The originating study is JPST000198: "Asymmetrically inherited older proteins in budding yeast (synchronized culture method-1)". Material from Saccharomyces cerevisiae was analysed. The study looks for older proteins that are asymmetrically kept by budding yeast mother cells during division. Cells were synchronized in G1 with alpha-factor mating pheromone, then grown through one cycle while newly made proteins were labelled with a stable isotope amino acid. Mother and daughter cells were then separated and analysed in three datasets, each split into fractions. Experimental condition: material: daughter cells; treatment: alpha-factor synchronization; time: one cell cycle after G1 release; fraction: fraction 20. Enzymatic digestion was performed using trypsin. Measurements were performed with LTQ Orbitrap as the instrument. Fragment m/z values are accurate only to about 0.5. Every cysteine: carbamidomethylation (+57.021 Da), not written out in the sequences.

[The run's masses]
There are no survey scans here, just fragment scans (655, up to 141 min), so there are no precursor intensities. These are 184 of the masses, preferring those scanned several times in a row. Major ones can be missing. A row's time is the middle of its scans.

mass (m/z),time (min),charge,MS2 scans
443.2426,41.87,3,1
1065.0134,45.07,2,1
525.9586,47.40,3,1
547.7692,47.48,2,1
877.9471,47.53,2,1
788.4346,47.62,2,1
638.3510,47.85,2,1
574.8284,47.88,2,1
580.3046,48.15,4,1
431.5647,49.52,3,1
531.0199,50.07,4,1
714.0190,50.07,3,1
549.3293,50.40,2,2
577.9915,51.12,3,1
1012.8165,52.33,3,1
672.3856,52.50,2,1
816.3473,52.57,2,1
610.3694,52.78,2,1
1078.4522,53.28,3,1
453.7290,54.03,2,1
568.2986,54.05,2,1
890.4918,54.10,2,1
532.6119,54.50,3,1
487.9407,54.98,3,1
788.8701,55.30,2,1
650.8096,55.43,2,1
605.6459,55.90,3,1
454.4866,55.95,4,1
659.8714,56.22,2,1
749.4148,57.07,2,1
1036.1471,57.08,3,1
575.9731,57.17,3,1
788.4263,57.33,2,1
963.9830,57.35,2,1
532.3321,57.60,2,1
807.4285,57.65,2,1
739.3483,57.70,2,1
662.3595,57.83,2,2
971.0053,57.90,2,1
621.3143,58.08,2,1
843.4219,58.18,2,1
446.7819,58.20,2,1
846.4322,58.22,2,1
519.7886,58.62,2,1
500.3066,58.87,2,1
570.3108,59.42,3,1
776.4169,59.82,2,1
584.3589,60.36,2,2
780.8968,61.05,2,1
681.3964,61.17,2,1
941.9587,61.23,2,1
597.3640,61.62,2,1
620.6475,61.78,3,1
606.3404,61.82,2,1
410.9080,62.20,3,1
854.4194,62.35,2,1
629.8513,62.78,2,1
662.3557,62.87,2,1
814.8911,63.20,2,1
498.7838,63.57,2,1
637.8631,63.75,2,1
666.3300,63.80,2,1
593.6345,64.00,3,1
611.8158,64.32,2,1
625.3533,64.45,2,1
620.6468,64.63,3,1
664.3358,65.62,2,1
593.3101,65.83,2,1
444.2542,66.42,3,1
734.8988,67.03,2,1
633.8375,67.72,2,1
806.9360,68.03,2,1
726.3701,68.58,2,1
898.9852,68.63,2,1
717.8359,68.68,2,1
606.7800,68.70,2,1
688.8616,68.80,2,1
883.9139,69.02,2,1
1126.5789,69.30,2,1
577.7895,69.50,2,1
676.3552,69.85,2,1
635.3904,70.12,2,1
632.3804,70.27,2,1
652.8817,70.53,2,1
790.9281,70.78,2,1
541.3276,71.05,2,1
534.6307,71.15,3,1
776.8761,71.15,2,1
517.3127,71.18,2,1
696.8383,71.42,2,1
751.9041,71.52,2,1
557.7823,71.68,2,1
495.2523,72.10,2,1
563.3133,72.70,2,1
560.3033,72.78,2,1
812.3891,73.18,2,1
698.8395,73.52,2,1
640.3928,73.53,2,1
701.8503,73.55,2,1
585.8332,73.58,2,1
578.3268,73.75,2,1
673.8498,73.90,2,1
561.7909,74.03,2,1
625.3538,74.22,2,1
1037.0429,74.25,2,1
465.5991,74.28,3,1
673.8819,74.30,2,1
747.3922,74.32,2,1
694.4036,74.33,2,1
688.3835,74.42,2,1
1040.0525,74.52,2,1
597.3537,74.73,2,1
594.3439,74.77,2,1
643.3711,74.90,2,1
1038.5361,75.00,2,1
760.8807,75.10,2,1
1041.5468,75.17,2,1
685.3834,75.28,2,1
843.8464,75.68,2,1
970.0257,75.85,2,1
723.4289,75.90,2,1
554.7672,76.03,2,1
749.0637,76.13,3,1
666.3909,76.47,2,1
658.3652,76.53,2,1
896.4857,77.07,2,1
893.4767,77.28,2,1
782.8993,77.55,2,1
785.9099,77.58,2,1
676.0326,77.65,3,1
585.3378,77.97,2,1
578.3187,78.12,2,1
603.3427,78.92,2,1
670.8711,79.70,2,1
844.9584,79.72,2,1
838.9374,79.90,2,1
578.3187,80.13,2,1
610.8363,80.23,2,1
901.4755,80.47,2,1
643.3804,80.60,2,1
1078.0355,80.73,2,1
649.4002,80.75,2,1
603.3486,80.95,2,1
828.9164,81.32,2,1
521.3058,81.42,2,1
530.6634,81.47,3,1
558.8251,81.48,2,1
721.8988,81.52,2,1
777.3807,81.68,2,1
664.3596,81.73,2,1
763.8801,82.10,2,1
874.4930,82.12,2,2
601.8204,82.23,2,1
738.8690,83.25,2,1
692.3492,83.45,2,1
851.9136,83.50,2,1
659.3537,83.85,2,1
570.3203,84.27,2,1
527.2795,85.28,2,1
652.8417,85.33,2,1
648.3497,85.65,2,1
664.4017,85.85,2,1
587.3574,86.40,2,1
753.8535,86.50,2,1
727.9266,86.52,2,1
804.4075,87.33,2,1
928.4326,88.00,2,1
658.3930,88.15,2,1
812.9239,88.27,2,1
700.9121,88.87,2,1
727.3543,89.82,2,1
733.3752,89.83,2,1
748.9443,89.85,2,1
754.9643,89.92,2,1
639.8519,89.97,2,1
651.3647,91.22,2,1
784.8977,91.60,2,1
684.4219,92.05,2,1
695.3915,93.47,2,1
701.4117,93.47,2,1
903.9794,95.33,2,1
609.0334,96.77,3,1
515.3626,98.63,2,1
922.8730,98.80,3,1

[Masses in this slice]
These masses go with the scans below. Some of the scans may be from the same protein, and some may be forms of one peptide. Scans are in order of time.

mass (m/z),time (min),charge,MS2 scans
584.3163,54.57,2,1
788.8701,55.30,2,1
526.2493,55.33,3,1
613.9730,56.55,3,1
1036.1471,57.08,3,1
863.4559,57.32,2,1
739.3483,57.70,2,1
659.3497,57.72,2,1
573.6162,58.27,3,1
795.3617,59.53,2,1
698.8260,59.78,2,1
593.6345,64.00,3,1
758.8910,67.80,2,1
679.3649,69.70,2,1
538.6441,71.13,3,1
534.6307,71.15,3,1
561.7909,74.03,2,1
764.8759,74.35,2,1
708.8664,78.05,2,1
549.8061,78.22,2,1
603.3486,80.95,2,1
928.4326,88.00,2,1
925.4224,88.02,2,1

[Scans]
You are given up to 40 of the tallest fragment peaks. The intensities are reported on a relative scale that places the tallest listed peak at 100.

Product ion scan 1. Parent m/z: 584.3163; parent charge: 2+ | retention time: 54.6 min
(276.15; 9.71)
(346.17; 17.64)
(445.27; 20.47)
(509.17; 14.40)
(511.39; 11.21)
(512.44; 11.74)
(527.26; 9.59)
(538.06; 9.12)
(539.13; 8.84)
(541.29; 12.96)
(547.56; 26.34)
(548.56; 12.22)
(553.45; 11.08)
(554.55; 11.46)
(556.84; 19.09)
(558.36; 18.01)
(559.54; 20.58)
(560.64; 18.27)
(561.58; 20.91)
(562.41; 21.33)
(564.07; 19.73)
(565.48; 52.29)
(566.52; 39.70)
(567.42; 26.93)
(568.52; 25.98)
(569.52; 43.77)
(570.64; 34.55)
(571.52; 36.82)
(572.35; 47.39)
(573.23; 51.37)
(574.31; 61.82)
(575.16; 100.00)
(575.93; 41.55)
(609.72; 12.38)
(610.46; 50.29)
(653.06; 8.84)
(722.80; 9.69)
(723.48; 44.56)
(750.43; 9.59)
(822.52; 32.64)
Assignments: {"b(3)": 346.17, "b(4)": 445.27, "b(5)-NH3": 541.29, "b(5)": 558.36, "parent-H2O^2": 575.16, "y(5)": 610.46, "y(6)": 723.48, "y(7)": 822.52}
Suggested sequence: CGQVITNLTR[Label:13C(6)] (0.75)

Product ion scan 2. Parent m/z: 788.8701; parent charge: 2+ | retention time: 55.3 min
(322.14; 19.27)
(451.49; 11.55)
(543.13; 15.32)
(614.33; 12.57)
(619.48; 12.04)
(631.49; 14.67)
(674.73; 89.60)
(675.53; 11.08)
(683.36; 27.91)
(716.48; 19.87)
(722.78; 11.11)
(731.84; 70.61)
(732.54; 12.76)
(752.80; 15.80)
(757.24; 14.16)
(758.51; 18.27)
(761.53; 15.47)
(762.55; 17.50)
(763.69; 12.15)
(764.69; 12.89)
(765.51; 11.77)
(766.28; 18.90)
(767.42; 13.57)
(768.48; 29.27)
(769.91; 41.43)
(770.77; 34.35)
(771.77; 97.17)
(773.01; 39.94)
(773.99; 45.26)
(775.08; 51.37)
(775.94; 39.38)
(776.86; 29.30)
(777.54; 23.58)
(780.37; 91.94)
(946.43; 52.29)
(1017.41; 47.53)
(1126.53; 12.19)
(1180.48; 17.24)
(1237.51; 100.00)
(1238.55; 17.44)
Assignments: {"b(3)-H2O": 322.14, "b(5)-NH3": 543.13, "b(6)-NH3": 614.33, "y(10)^2": 619.48, "y(11)^2": 683.36, "y(12)^2": 731.84, "y(7)": 946.43, "y(8)": 1017.41, "b(10)": 1126.53, "y(9)": 1180.48, "y(10)": 1237.51, "y(10) M+1": 1238.55}
Suggested sequence: NPQGYACPTHYLR (0.99)

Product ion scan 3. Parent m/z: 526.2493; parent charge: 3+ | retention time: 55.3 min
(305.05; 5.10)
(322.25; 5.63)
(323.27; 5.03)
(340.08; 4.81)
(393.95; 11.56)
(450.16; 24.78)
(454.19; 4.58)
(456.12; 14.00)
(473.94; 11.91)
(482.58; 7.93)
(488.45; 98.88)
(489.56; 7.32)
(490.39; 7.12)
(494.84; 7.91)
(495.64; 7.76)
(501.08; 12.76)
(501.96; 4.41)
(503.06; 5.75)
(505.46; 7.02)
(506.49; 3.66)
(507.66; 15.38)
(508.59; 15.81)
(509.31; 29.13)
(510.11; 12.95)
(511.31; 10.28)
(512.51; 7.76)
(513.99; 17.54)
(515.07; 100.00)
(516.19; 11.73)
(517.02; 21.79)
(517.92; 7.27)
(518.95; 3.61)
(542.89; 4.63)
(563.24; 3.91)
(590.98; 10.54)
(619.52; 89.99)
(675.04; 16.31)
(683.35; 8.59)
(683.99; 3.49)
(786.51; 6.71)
Assignments: {"b(3)-H2O": 322.25, "y(6)^2": 393.95, "y(11)^3": 456.12, "y(7)^2": 473.94, "y(12)^3": 488.45, "y(8)^2": 509.31, "y(9)^2": 590.98, "y(10)^2": 619.52, "y(11)^2": 683.35, "y(6)": 786.51}
Suggested sequence: NPQGYACPTHYLR (0.99)

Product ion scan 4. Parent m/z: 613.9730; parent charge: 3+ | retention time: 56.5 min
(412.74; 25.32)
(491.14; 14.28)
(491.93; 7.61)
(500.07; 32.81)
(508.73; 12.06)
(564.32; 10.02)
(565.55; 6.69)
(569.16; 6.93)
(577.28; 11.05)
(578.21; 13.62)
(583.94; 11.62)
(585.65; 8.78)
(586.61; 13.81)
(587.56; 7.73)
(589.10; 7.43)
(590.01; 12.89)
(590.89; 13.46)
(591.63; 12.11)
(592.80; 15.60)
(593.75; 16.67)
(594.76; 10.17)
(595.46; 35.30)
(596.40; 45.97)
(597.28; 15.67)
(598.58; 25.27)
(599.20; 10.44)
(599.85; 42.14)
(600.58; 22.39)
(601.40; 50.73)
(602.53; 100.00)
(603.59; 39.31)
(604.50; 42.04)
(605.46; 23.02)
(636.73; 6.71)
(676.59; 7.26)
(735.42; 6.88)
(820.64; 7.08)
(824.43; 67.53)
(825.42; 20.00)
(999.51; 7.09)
Assignments: {"y(8)^2": 412.74, "b(8)^2": 508.73, "y(6)": 564.32, "y(13)^2": 735.42, "y(8)": 824.43, "y(8) M+1": 825.42, "b(8)-NH3": 999.51}
Suggested sequence: QNKPYEQQPYGFGVGK (0.60)

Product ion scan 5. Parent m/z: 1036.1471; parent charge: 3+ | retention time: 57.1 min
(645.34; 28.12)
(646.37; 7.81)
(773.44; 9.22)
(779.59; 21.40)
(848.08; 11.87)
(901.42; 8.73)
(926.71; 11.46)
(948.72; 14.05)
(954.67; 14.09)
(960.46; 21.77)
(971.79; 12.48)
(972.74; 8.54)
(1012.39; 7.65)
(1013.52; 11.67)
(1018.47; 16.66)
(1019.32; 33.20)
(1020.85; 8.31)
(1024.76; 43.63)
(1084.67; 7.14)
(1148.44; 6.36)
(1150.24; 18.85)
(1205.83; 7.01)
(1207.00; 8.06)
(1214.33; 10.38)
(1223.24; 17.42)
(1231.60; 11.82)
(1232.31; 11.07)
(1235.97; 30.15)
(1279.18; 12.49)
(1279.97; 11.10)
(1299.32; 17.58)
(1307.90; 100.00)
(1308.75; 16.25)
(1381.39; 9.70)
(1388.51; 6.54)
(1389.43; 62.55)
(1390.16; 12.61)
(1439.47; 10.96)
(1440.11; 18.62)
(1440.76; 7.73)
Assignments: {"y(13)^2 or y(6)": 779.59, "y(14)^2": 848.08, "y(24)^3": 926.71, "y(25)^3": 960.46, "y(16)^2 or b(18)-NH3^2": 971.79, "y(8)-NH3": 1018.47, "y(9)": 1148.44, "y(19)^2": 1150.24, "y(20)^2": 1207.00, "y(21)^2": 1235.97, "y(22)^2": 1279.18, "y(23)^2": 1307.90, "y(24)^2": 1389.43, "y(25)^2": 1440.11}
Suggested sequence: NNTYGSGNNQNTFHPSPQLQQQPQNMR[Label:13C(6)] (0.90)

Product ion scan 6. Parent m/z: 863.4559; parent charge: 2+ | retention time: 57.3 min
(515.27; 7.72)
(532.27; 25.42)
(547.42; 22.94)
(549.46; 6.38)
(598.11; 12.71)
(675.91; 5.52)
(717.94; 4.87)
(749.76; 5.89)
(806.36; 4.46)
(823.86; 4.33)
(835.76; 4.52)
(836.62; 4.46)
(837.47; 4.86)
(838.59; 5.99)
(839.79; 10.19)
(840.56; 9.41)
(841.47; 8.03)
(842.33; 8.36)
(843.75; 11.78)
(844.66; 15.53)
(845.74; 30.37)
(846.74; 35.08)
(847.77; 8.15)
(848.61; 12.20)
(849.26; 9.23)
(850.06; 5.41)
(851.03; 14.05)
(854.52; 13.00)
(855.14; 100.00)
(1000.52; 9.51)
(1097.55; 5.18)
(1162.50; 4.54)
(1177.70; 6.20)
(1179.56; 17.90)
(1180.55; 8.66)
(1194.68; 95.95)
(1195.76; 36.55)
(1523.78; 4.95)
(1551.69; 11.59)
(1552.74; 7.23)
Assignments: {"b(4)-NH3": 515.27, "b(4)": 532.27, "y(5)": 547.42, "y(10)^2": 549.46, "y(11)^2": 598.11, "y(12)^2": 675.91, "b(7)-NH3": 806.36, "parent-H2O^2": 854.52, "y(9)": 1000.52, "y(10)": 1097.55, "b(10)-NH3": 1162.50, "y(11)-NH3": 1177.70, "b(10)": 1179.56, "b(10) M+1": 1180.55, "y(11)": 1194.68, "y(11) M+1": 1195.76, "a(14)": 1523.78, "b(14)": 1551.69, "b(14) M+1": 1552.74}
Suggested sequence: NNFRPPPQVESSVVR (0.98)

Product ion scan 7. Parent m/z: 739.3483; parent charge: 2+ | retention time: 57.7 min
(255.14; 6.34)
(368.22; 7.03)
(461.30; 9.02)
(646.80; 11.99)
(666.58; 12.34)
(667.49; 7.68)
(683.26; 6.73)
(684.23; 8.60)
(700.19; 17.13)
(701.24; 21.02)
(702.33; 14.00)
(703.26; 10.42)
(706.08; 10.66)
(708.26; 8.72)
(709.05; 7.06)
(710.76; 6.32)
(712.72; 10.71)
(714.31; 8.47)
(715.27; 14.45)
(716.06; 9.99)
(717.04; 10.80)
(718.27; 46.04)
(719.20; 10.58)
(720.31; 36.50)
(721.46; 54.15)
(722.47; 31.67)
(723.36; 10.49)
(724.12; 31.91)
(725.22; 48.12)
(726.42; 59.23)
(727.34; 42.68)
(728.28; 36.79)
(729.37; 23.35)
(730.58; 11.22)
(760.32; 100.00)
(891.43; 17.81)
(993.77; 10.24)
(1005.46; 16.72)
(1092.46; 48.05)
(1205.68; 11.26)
Assignments: {"b(3)-H2O": 255.14, "b(4)-H2O": 368.22, "y(4)": 461.30, "y(12)^2": 646.80, "b(7)-NH3": 701.24, "b(7)": 718.27, "b(7) M+1": 719.20, "y(7)": 760.32, "y(8)": 891.43, "y(9)": 1005.46, "y(10)": 1092.46, "y(11)": 1205.68}
Suggested sequence: NASISNMPAMNTAR (0.99)

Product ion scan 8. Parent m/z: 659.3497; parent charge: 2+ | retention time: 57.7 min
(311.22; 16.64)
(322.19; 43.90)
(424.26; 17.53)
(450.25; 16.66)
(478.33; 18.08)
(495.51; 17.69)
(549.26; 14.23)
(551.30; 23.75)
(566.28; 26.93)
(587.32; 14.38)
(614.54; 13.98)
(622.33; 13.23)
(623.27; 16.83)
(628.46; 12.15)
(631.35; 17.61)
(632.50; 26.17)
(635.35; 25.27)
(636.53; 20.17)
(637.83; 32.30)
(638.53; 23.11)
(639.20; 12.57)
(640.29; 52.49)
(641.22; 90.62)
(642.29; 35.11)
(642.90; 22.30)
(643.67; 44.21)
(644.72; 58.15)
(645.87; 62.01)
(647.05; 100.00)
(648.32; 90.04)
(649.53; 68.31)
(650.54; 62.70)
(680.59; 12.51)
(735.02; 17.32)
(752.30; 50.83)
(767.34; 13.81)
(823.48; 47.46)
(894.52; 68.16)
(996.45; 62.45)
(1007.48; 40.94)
Assignments: {"b(3)": 311.22, "y(2)": 322.19, "b(4)": 424.26, "y(3)": 450.25, "b(5)-NH3": 478.33, "b(6)-NH3": 549.26, "y(4)": 551.30, "b(6)": 566.28, "y(6)": 752.30, "b(8)": 767.34, "y(7)": 823.48, "y(8)": 894.52, "b(10)": 996.45, "y(9)": 1007.48}
Suggested sequence: NPVLAANSTQFR (0.99)

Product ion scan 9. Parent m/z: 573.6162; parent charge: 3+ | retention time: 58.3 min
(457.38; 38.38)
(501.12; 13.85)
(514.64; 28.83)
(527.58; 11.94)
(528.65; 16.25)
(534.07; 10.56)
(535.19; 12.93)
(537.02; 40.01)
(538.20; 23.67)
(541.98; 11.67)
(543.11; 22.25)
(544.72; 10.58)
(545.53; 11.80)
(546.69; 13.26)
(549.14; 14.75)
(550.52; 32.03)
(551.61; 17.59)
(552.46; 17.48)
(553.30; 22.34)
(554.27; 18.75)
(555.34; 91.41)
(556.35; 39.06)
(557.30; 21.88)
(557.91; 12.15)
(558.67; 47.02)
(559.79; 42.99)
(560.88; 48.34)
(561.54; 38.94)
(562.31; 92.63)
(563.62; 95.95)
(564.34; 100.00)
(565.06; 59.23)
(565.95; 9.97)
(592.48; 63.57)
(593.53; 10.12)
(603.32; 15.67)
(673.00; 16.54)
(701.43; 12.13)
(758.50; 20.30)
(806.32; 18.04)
Assignments: {"b(9)^2": 457.38, "y(5)": 535.19, "b(5)": 543.11, "y(11)^2": 545.53, "b(11)^2": 564.34, "b(13)^2": 673.00, "b(14)^2": 701.43, "b(15)^2": 758.50, "y(8)": 806.32}
Suggested sequence: TRPMGSIGIDVGCGNGK (0.99)

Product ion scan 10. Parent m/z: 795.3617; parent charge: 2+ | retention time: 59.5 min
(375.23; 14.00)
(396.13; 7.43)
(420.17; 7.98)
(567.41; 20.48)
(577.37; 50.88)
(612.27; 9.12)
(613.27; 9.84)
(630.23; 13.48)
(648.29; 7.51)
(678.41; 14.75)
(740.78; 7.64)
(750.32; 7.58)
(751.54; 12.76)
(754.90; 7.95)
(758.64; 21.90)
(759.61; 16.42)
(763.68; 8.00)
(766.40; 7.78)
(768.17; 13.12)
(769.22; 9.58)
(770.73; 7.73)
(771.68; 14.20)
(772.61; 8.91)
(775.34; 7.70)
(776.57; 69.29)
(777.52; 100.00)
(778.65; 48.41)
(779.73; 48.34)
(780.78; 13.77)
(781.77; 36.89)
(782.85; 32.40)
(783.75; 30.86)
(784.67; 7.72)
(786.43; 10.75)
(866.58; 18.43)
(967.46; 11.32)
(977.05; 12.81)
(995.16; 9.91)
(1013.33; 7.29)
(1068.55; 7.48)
Assignments: {"y(4)": 577.37, "y(5)": 678.41, "parent-H2O^2": 786.43, "y(7)": 866.58, "y(8)": 967.46, "b(9)": 1013.33, "y(9)": 1068.55}
Suggested sequence: CSNCTTSTTPLWR[Label:13C(6)] (0.99)

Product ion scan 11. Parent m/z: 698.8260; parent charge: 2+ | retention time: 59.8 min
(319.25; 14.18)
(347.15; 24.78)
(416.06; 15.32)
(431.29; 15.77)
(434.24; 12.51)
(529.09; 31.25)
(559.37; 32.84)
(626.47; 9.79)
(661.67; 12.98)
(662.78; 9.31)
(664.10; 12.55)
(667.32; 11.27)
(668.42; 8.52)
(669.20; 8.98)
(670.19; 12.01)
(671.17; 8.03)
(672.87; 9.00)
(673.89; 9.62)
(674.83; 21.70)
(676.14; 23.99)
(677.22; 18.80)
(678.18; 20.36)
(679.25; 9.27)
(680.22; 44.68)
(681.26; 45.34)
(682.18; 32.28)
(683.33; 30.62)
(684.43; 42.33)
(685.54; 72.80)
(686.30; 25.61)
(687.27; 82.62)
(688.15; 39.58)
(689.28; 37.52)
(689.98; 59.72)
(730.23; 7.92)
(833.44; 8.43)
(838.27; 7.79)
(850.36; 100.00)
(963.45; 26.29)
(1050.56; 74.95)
Assignments: {"a(2)": 319.25, "b(2)": 347.15, "b(3)-H2O": 416.06, "y(3)": 431.29, "b(3)": 434.24, "y(4)": 559.37, "y(5)": 687.27, "y(5) M+1": 688.15, "parent-H2O^2": 689.98, "y(6)-NH3": 833.44, "b(6)": 838.27, "y(6)": 850.36, "y(7)": 963.45, "y(8)": 1050.56}
Suggested sequence: CWSIYQQQQR (0.99)

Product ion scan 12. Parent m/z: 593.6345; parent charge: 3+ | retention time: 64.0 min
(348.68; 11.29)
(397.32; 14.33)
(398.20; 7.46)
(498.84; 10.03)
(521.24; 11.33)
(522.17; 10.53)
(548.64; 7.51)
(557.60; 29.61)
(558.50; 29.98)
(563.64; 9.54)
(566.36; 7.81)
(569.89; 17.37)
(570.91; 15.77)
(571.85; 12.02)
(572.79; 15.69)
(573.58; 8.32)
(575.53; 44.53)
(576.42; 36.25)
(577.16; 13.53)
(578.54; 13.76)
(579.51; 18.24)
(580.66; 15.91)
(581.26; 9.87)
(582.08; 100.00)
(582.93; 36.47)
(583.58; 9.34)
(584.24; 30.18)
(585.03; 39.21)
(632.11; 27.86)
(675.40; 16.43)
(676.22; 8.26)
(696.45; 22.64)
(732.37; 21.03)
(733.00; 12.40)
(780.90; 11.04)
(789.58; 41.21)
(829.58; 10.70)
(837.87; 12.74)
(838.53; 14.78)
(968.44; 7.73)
Assignments: {"b(12)^2 or y(6)": 632.11}
Suggested sequence: LDLM[Oxidation]DSGTNALDILSGK (0.60)

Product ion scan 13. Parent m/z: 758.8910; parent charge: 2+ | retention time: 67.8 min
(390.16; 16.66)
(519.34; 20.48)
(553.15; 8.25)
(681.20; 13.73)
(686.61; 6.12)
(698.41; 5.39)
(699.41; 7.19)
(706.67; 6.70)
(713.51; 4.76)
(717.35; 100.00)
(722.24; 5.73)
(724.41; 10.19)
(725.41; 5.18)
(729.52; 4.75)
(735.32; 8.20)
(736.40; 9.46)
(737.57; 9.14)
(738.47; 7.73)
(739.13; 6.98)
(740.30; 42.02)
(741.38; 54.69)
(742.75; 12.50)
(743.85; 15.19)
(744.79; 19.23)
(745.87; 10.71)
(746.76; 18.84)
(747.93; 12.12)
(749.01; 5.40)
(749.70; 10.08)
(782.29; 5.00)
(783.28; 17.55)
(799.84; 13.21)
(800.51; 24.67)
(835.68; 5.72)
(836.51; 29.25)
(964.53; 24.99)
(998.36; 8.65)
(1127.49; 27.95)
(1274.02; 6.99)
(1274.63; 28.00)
Assignments: -
Suggested sequence: no confident match

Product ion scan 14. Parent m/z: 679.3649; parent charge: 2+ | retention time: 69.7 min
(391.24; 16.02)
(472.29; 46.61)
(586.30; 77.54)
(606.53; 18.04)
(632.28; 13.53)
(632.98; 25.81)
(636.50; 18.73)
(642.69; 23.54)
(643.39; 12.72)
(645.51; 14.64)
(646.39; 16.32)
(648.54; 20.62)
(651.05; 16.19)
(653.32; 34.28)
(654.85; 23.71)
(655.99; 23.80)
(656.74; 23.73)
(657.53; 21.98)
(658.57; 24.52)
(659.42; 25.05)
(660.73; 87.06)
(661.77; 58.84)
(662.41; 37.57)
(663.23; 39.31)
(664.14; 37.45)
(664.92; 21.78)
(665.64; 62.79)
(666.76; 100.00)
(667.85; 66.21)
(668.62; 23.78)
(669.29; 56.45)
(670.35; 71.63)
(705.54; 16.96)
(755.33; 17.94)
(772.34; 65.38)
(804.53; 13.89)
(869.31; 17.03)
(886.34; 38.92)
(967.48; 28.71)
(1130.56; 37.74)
Assignments: {"b(3)": 391.24, "b(5)": 653.32, "parent-H2O^2": 670.35, "y(6)": 705.54, "y(7)": 804.53, "y(8)": 967.48, "y(9)": 1130.56}
Suggested sequence: NIYYVLNPNNK[Label:13C(6)] (0.60)

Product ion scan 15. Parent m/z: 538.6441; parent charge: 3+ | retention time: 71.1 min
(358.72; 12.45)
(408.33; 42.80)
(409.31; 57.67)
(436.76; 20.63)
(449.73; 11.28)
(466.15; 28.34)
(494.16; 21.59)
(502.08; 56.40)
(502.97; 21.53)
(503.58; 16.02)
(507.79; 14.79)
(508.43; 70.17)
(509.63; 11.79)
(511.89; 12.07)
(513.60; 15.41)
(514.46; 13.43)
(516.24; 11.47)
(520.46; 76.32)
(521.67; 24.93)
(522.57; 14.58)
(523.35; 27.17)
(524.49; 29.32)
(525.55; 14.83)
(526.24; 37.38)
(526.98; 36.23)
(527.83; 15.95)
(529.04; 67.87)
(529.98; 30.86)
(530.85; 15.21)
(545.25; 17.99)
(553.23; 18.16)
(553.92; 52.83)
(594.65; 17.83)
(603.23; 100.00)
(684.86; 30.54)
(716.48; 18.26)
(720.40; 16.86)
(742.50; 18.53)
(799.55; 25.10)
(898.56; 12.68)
Assignments: {"b(6)^2": 358.72, "b(7)^2": 408.33, "b(8)^2": 436.76, "y(8)^2": 449.73, "b(6)": 716.48, "y(6)": 742.50, "y(7)": 799.55, "y(8)": 898.56}
Suggested sequence: NR[Label:13C(6)]PTLQVGDLVYAR[Label:13C(6)] (0.75)

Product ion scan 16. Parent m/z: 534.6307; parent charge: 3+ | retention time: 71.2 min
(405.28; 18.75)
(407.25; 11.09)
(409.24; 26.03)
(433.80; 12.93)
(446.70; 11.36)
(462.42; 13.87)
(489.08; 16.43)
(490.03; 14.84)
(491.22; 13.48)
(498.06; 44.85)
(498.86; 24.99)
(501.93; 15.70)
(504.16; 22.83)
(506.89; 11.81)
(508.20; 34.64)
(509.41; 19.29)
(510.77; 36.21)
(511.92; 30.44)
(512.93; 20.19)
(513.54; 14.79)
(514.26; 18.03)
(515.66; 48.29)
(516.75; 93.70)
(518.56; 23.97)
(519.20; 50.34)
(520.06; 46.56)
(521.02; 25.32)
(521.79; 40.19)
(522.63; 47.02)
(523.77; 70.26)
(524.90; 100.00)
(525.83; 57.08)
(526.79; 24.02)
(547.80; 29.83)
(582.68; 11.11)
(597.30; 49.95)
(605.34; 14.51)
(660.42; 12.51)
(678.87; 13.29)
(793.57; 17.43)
Assignments: {"b(7)^2": 405.28, "y(3)": 409.24, "b(8)^2": 433.80, "y(8)^2": 446.70, "y(4)": 508.20, "y(9)^2": 510.77, "b(10)^2": 547.80, "b(11)^2": 597.30, "b(12)^2": 678.87, "y(7)": 793.57}
Suggested sequence: NRPTLQVGDLVYAR (0.99)

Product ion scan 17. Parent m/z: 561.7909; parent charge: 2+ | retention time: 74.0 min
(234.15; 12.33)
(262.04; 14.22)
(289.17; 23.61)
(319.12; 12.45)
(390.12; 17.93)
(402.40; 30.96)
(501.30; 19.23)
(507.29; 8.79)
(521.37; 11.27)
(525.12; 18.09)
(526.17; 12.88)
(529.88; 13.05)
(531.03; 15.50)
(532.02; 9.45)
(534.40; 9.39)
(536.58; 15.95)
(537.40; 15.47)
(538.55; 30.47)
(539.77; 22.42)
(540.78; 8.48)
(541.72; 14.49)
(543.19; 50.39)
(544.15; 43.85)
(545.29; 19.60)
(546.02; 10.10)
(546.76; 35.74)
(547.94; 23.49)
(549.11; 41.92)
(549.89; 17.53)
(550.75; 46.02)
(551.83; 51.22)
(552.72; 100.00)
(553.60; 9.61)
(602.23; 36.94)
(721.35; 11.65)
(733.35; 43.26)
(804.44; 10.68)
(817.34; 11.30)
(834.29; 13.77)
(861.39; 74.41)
Assignments: {"a(2)": 234.15, "b(2)": 262.04, "y(3)": 289.17, "b(3)": 319.12, "b(4)": 390.12, "y(5)": 501.30, "parent-H2O^2": 552.72, "y(6)": 602.23, "b(7)": 721.35, "y(7)": 733.35, "y(8)": 804.44, "b(8)-NH3": 817.34, "b(8)": 834.29, "y(9)": 861.39}
Suggested sequence: NFGAMTVLGGR (0.99)

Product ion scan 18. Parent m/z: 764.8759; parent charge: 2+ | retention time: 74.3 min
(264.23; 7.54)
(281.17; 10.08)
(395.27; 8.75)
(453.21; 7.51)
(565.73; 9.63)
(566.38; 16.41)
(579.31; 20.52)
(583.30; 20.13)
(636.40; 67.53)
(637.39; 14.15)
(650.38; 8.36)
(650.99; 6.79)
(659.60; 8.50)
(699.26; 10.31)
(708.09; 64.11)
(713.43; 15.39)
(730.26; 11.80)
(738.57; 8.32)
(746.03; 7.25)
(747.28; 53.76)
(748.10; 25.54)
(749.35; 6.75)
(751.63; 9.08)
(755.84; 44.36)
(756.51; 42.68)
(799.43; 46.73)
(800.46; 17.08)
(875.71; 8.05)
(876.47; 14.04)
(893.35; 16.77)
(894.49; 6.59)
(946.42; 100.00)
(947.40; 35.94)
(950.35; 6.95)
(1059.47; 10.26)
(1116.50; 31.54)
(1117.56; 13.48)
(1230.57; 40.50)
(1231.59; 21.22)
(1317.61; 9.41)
Assignments: {"b(3)-H2O": 281.17, "y(3)": 395.27, "b(5)-NH3": 453.21, "y(5)": 579.31, "b(6)": 583.30, "y(6)": 636.40, "y(6) M+1": 637.39, "y(12)-H2O^2": 650.38, "y(12)^2": 659.60, "y(13)^2": 708.09, "b(7)": 730.26, "parent-H2O^2": 755.84, "y(7)": 799.43, "y(7) M+1": 800.46, "b(8)": 893.35, "b(8) M+1": 894.49, "y(8)": 946.42, "y(8) M+1": 947.40, "b(9)": 950.35, "y(9)": 1059.47, "y(10)": 1116.50, "y(10) M+1": 1117.56, "y(11)": 1230.57, "y(11) M+1": 1231.59, "y(12)": 1317.61}
Suggested sequence: NPSNGIFYGPSFTK (0.99)

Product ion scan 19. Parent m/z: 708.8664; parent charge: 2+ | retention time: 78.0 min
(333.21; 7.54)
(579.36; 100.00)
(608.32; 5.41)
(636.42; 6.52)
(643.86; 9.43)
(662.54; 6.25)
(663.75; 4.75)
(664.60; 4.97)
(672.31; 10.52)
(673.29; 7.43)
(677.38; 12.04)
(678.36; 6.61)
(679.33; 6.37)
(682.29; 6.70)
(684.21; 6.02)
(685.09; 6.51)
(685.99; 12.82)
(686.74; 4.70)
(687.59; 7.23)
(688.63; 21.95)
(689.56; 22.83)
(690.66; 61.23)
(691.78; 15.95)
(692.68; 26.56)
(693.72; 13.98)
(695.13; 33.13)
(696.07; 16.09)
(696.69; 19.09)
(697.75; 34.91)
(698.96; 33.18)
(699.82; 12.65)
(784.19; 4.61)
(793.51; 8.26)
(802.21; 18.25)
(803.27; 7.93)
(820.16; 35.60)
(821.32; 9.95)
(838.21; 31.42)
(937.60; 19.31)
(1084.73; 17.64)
Assignments: {"b(3)": 333.21, "y(5)": 579.36, "y(11)^2": 608.32, "y(6)": 692.68, "y(6) M+1": 693.72, "y(7)": 793.51, "b(8)": 838.21, "y(9)": 937.60, "y(10)": 1084.73}
Suggested sequence: NSMFGSTIPSTLR[Label:13C(6)] (0.99)

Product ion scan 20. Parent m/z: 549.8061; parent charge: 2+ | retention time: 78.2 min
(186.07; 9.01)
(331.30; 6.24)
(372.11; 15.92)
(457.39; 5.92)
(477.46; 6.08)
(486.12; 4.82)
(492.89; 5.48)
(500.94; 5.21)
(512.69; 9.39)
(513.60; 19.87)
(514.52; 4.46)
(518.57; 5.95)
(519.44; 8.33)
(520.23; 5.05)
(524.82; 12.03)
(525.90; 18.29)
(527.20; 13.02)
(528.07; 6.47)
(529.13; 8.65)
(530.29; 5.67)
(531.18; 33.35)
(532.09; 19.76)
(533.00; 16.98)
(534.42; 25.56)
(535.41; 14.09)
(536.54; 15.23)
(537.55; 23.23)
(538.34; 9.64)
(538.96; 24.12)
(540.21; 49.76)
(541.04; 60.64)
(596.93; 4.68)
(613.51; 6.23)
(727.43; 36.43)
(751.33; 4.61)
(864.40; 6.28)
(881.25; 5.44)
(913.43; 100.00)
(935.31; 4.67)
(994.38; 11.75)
Assignments: {"b(2)": 186.07, "b(3)": 372.11, "y(7)^2": 457.39, "b(4)": 486.12, "y(8)^2": 492.89, "parent-H2O^2": 541.04, "y(5)": 613.51, "y(6)": 727.43, "y(7)": 913.43}
Suggested sequence: NAWNYLIAK[Label:13C(6)] (0.98)

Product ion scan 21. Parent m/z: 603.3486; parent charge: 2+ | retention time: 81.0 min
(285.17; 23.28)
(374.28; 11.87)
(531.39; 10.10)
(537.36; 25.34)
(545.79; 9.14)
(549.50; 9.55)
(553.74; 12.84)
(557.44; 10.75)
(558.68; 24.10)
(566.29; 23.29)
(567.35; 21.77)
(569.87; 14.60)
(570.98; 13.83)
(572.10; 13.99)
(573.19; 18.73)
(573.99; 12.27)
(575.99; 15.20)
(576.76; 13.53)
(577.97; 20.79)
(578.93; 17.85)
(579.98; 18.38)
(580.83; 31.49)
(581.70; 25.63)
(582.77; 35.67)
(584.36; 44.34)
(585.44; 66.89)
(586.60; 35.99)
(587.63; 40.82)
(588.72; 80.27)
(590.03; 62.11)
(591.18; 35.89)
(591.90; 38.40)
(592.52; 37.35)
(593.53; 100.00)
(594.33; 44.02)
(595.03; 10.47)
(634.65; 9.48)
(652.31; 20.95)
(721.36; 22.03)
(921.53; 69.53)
Assignments: {"b(3)": 285.17, "y(3)": 374.28, "y(4)": 537.36, "b(7)-NH3": 652.31, "y(6)": 721.36, "y(8)": 921.53}
Suggested sequence: NGISLIAYNIK (0.90)

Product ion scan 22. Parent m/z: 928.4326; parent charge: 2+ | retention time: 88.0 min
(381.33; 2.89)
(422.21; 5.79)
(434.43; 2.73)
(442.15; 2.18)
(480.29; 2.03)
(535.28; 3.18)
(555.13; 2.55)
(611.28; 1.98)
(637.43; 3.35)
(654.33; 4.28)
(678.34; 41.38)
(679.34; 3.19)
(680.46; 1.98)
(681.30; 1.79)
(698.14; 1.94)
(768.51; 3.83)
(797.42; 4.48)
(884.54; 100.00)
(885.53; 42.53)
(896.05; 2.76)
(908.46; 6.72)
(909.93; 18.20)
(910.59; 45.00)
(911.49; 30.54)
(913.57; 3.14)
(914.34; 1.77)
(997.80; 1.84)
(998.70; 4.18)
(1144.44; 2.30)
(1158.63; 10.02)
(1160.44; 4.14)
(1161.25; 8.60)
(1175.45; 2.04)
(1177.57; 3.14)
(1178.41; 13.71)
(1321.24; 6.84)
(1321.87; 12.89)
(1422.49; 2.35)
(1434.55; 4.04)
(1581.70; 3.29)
Assignments: {"b(4)": 535.28, "y(7)": 797.42, "y(8)": 911.49, "y(9)": 998.70, "a(9)": 1144.44, "y(10)": 1158.63, "y(11)": 1321.87, "y(12)": 1434.55, "y(13)": 1581.70}
Suggested sequence: NCFIYCSNLPFSTAR[Label:13C(6)] (0.99)

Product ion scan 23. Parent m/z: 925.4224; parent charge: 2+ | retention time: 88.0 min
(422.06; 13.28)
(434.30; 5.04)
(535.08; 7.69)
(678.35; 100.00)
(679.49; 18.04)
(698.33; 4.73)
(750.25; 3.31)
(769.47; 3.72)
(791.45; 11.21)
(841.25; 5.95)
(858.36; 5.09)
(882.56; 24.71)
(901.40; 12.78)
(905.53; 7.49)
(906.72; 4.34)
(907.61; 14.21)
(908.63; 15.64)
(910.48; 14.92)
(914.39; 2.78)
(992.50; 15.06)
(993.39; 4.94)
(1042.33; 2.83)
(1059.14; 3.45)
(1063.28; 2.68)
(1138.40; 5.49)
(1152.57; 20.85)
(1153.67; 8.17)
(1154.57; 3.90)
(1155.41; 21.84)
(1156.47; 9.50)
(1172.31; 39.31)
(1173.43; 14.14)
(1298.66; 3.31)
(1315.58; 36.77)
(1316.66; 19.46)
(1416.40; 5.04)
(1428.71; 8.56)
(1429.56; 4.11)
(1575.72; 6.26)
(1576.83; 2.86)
Relative to scan 22, this peptide measures about 6.02 Da lighter. Shared peaks include that scan's b(4). Moved by the same mass: that scan's y(7) to 791.45, y(8) to 905.53, y(9) to 992.50, y(10) to 1152.57, y(11) to 1315.58.
Assignments: {"b(3)": 422.06, "y(4)": 434.30, "b(4)": 535.08, "y(6)": 678.35, "y(6) M+1": 679.49, "b(5)": 698.33, "y(7)": 791.45, "b(6)-NH3": 841.25, "b(6)": 858.36, "y(8)": 905.53, "y(8) M+1": 906.72, "y(9)": 992.50, "y(9) M+1": 993.39, "b(8)-NH3": 1042.33, "y(10)": 1152.57, "y(10) M+1": 1153.67, "b(9)-NH3": 1155.41, "b(9)-NH3 M+1": 1156.47, "b(9)": 1172.31, "b(9) M+1": 1173.43, "y(11)-NH3": 1298.66, "y(11)": 1315.58, "y(11) M+1": 1316.66, "y(12)": 1428.71, "y(12) M+1": 1429.56, "y(13)": 1575.72, "y(13) M+1": 1576.83}
Suggested sequence: NCFIYCSNLPFSTAR (0.99)

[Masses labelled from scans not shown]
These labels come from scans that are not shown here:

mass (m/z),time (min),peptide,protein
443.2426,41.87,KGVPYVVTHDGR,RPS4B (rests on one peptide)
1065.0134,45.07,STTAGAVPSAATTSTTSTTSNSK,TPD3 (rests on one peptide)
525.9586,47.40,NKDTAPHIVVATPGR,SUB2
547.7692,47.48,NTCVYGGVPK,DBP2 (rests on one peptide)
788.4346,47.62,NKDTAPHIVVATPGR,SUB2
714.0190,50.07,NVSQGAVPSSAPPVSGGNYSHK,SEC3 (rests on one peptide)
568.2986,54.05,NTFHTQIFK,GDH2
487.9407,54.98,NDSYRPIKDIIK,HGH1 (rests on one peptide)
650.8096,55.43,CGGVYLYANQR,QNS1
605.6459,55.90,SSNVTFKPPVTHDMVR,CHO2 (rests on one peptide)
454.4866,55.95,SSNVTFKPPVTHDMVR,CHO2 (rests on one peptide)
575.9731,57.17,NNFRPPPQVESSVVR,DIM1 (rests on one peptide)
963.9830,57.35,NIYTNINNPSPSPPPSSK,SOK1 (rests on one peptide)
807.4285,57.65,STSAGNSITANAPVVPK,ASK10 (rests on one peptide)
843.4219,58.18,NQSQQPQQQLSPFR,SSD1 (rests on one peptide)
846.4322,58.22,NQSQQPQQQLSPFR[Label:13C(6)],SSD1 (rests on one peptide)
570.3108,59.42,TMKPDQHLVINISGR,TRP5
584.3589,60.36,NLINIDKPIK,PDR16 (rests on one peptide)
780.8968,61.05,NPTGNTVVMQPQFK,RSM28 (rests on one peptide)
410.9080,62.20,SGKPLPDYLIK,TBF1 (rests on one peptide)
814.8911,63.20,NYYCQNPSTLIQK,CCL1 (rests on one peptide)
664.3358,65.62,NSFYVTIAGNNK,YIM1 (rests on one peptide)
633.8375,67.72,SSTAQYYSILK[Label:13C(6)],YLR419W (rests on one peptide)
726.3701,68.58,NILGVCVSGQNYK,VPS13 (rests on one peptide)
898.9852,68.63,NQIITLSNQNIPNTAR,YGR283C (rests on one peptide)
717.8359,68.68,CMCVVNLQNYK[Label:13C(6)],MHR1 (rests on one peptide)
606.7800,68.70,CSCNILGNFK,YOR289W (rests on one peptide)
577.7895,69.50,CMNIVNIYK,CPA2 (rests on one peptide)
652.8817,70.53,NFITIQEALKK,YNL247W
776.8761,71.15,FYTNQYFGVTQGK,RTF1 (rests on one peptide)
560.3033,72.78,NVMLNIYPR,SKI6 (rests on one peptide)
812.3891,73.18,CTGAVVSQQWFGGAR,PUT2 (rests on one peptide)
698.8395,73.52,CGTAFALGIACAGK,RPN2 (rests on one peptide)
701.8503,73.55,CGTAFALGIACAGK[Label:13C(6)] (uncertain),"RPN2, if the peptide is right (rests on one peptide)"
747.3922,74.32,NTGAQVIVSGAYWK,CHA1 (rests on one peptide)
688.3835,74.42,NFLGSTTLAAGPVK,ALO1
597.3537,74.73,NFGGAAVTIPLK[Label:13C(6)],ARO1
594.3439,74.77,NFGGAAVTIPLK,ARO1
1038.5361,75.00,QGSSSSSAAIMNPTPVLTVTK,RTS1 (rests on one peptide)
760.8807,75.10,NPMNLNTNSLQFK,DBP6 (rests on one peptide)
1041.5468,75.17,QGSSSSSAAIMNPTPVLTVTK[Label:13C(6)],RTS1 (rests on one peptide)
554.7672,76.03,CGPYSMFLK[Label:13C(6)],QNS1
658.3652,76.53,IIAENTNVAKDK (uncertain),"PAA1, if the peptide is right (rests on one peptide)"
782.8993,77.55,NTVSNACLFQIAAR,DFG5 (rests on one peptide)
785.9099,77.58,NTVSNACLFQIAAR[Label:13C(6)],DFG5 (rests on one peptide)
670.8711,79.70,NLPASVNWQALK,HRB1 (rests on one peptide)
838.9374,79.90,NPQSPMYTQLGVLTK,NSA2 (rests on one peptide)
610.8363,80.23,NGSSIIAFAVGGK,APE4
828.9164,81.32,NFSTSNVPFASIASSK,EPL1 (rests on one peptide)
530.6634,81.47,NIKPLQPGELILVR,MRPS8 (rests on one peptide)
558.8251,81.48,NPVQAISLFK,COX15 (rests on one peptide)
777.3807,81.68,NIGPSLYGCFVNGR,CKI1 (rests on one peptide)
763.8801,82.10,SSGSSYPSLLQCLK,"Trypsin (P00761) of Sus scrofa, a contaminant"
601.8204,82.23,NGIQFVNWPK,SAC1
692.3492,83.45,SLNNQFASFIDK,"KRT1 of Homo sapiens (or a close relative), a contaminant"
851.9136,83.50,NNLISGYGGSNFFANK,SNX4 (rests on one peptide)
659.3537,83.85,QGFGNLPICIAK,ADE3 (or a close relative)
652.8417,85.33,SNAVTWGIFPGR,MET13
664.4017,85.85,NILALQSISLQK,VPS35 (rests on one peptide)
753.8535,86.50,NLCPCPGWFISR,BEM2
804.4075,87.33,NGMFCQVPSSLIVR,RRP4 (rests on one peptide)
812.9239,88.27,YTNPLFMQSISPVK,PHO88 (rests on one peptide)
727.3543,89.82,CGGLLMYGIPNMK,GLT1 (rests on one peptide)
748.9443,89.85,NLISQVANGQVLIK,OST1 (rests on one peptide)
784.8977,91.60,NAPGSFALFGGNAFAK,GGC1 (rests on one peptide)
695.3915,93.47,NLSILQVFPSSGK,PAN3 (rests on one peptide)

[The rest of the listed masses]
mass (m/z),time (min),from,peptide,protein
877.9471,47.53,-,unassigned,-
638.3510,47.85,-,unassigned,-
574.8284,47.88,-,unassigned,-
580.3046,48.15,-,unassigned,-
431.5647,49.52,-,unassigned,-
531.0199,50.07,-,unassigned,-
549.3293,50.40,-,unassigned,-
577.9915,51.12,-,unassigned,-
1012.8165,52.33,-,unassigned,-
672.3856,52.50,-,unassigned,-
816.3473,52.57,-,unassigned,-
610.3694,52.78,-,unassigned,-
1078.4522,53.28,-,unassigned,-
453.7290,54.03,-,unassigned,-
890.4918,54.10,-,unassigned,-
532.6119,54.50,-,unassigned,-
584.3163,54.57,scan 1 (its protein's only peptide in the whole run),CGQVITNLTR[Label:13C(6)] (uncertain),"WHI2, if the peptide is right (rests on one peptide)"
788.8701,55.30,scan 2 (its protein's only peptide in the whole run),NPQGYACPTHYLR,MXR1 (rests on one peptide)
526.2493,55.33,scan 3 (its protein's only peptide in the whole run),NPQGYACPTHYLR,MXR1 (rests on one peptide)
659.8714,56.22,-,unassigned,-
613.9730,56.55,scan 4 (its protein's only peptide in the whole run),QNKPYEQQPYGFGVGK (uncertain),"JJJ2, if the peptide is right (rests on one peptide)"
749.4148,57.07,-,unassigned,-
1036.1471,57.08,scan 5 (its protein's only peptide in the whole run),NNTYGSGNNQNTFHPSPQLQQQPQNMR[Label:13C(6)],SKG3 (rests on one peptide)
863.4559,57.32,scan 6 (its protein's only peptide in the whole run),NNFRPPPQVESSVVR,DIM1 (rests on one peptide)
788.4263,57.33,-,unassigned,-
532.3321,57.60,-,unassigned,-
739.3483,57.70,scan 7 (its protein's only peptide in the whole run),NASISNMPAMNTAR,MPT5 (rests on one peptide)
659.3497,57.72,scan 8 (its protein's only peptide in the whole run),NPVLAANSTQFR,SUC2 (rests on one peptide)
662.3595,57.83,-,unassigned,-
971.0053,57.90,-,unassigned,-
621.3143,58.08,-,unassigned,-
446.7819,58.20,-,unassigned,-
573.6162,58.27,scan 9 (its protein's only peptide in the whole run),TRPMGSIGIDVGCGNGK,TRM9 (rests on one peptide)
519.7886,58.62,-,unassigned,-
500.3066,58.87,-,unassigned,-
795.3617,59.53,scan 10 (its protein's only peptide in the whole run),CSNCTTSTTPLWR[Label:13C(6)],GAT1 (rests on one peptide)
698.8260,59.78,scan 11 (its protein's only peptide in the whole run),CWSIYQQQQR,MRPL28 (rests on one peptide)
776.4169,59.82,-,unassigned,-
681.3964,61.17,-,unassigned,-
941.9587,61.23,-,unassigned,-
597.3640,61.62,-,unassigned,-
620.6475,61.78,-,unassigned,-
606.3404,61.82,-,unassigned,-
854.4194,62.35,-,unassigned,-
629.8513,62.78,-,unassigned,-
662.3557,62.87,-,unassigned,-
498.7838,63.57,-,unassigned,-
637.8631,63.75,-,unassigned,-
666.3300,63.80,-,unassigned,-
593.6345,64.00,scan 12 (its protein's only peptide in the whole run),LDLM[Oxidation]DSGTNALDILSGK (uncertain),"DNM1, if the peptide is right (rests on one peptide)"
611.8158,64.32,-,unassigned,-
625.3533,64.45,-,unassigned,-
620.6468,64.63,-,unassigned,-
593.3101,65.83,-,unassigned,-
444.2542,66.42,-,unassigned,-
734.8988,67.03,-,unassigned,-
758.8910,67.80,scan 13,unassigned,-
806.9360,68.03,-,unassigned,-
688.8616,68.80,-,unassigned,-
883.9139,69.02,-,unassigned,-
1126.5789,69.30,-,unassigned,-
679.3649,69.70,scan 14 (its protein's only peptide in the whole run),NIYYVLNPNNK[Label:13C(6)] (uncertain),"MKS1, if the peptide is right (rests on one peptide)"
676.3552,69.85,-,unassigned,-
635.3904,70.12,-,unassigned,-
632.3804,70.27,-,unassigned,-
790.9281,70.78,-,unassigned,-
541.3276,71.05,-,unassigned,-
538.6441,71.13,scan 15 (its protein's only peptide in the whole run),NR[Label:13C(6)]PTLQVGDLVYAR[Label:13C(6)] (uncertain),"RRP40, if the peptide is right (rests on one peptide)"
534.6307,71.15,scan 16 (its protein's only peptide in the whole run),NRPTLQVGDLVYAR,RRP40 (rests on one peptide)
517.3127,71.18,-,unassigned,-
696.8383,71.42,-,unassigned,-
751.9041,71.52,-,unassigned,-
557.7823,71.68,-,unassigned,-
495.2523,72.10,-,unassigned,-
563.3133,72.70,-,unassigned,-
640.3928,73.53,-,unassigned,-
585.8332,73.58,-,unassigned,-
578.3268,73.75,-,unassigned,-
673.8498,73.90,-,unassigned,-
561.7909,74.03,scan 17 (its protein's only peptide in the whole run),NFGAMTVLGGR,ZNG1 (rests on one peptide)
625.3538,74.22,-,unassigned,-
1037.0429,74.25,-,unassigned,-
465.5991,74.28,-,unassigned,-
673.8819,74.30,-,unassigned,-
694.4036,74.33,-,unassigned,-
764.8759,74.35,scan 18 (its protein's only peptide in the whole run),NPSNGIFYGPSFTK,SIR2 (rests on one peptide)
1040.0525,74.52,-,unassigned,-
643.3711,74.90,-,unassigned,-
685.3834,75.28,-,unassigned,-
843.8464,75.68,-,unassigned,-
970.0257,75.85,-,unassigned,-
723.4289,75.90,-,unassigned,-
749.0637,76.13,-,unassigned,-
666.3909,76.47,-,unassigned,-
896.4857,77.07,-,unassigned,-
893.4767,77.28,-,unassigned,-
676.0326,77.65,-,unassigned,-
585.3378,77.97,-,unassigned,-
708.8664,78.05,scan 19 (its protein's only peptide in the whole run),NSMFGSTIPSTLR[Label:13C(6)],CDC16 (rests on one peptide)
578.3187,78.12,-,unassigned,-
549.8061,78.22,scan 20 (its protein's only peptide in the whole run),NAWNYLIAK[Label:13C(6)],KRE5 (rests on one peptide)
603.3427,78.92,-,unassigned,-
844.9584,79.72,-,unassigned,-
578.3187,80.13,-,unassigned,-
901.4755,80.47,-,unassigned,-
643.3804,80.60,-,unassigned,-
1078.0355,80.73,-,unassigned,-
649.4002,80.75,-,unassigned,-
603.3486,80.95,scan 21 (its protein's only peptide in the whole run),NGISLIAYNIK,SKI3 (rests on one peptide)
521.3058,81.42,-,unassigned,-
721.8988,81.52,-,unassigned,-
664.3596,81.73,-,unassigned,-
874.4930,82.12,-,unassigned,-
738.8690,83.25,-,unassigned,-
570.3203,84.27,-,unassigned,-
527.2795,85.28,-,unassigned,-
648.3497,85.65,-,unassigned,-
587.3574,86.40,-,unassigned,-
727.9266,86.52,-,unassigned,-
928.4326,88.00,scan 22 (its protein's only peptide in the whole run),NCFIYCSNLPFSTAR[Label:13C(6)],GBP2 (rests on one peptide)
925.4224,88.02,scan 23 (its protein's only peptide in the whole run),NCFIYCSNLPFSTAR,GBP2 (rests on one peptide)
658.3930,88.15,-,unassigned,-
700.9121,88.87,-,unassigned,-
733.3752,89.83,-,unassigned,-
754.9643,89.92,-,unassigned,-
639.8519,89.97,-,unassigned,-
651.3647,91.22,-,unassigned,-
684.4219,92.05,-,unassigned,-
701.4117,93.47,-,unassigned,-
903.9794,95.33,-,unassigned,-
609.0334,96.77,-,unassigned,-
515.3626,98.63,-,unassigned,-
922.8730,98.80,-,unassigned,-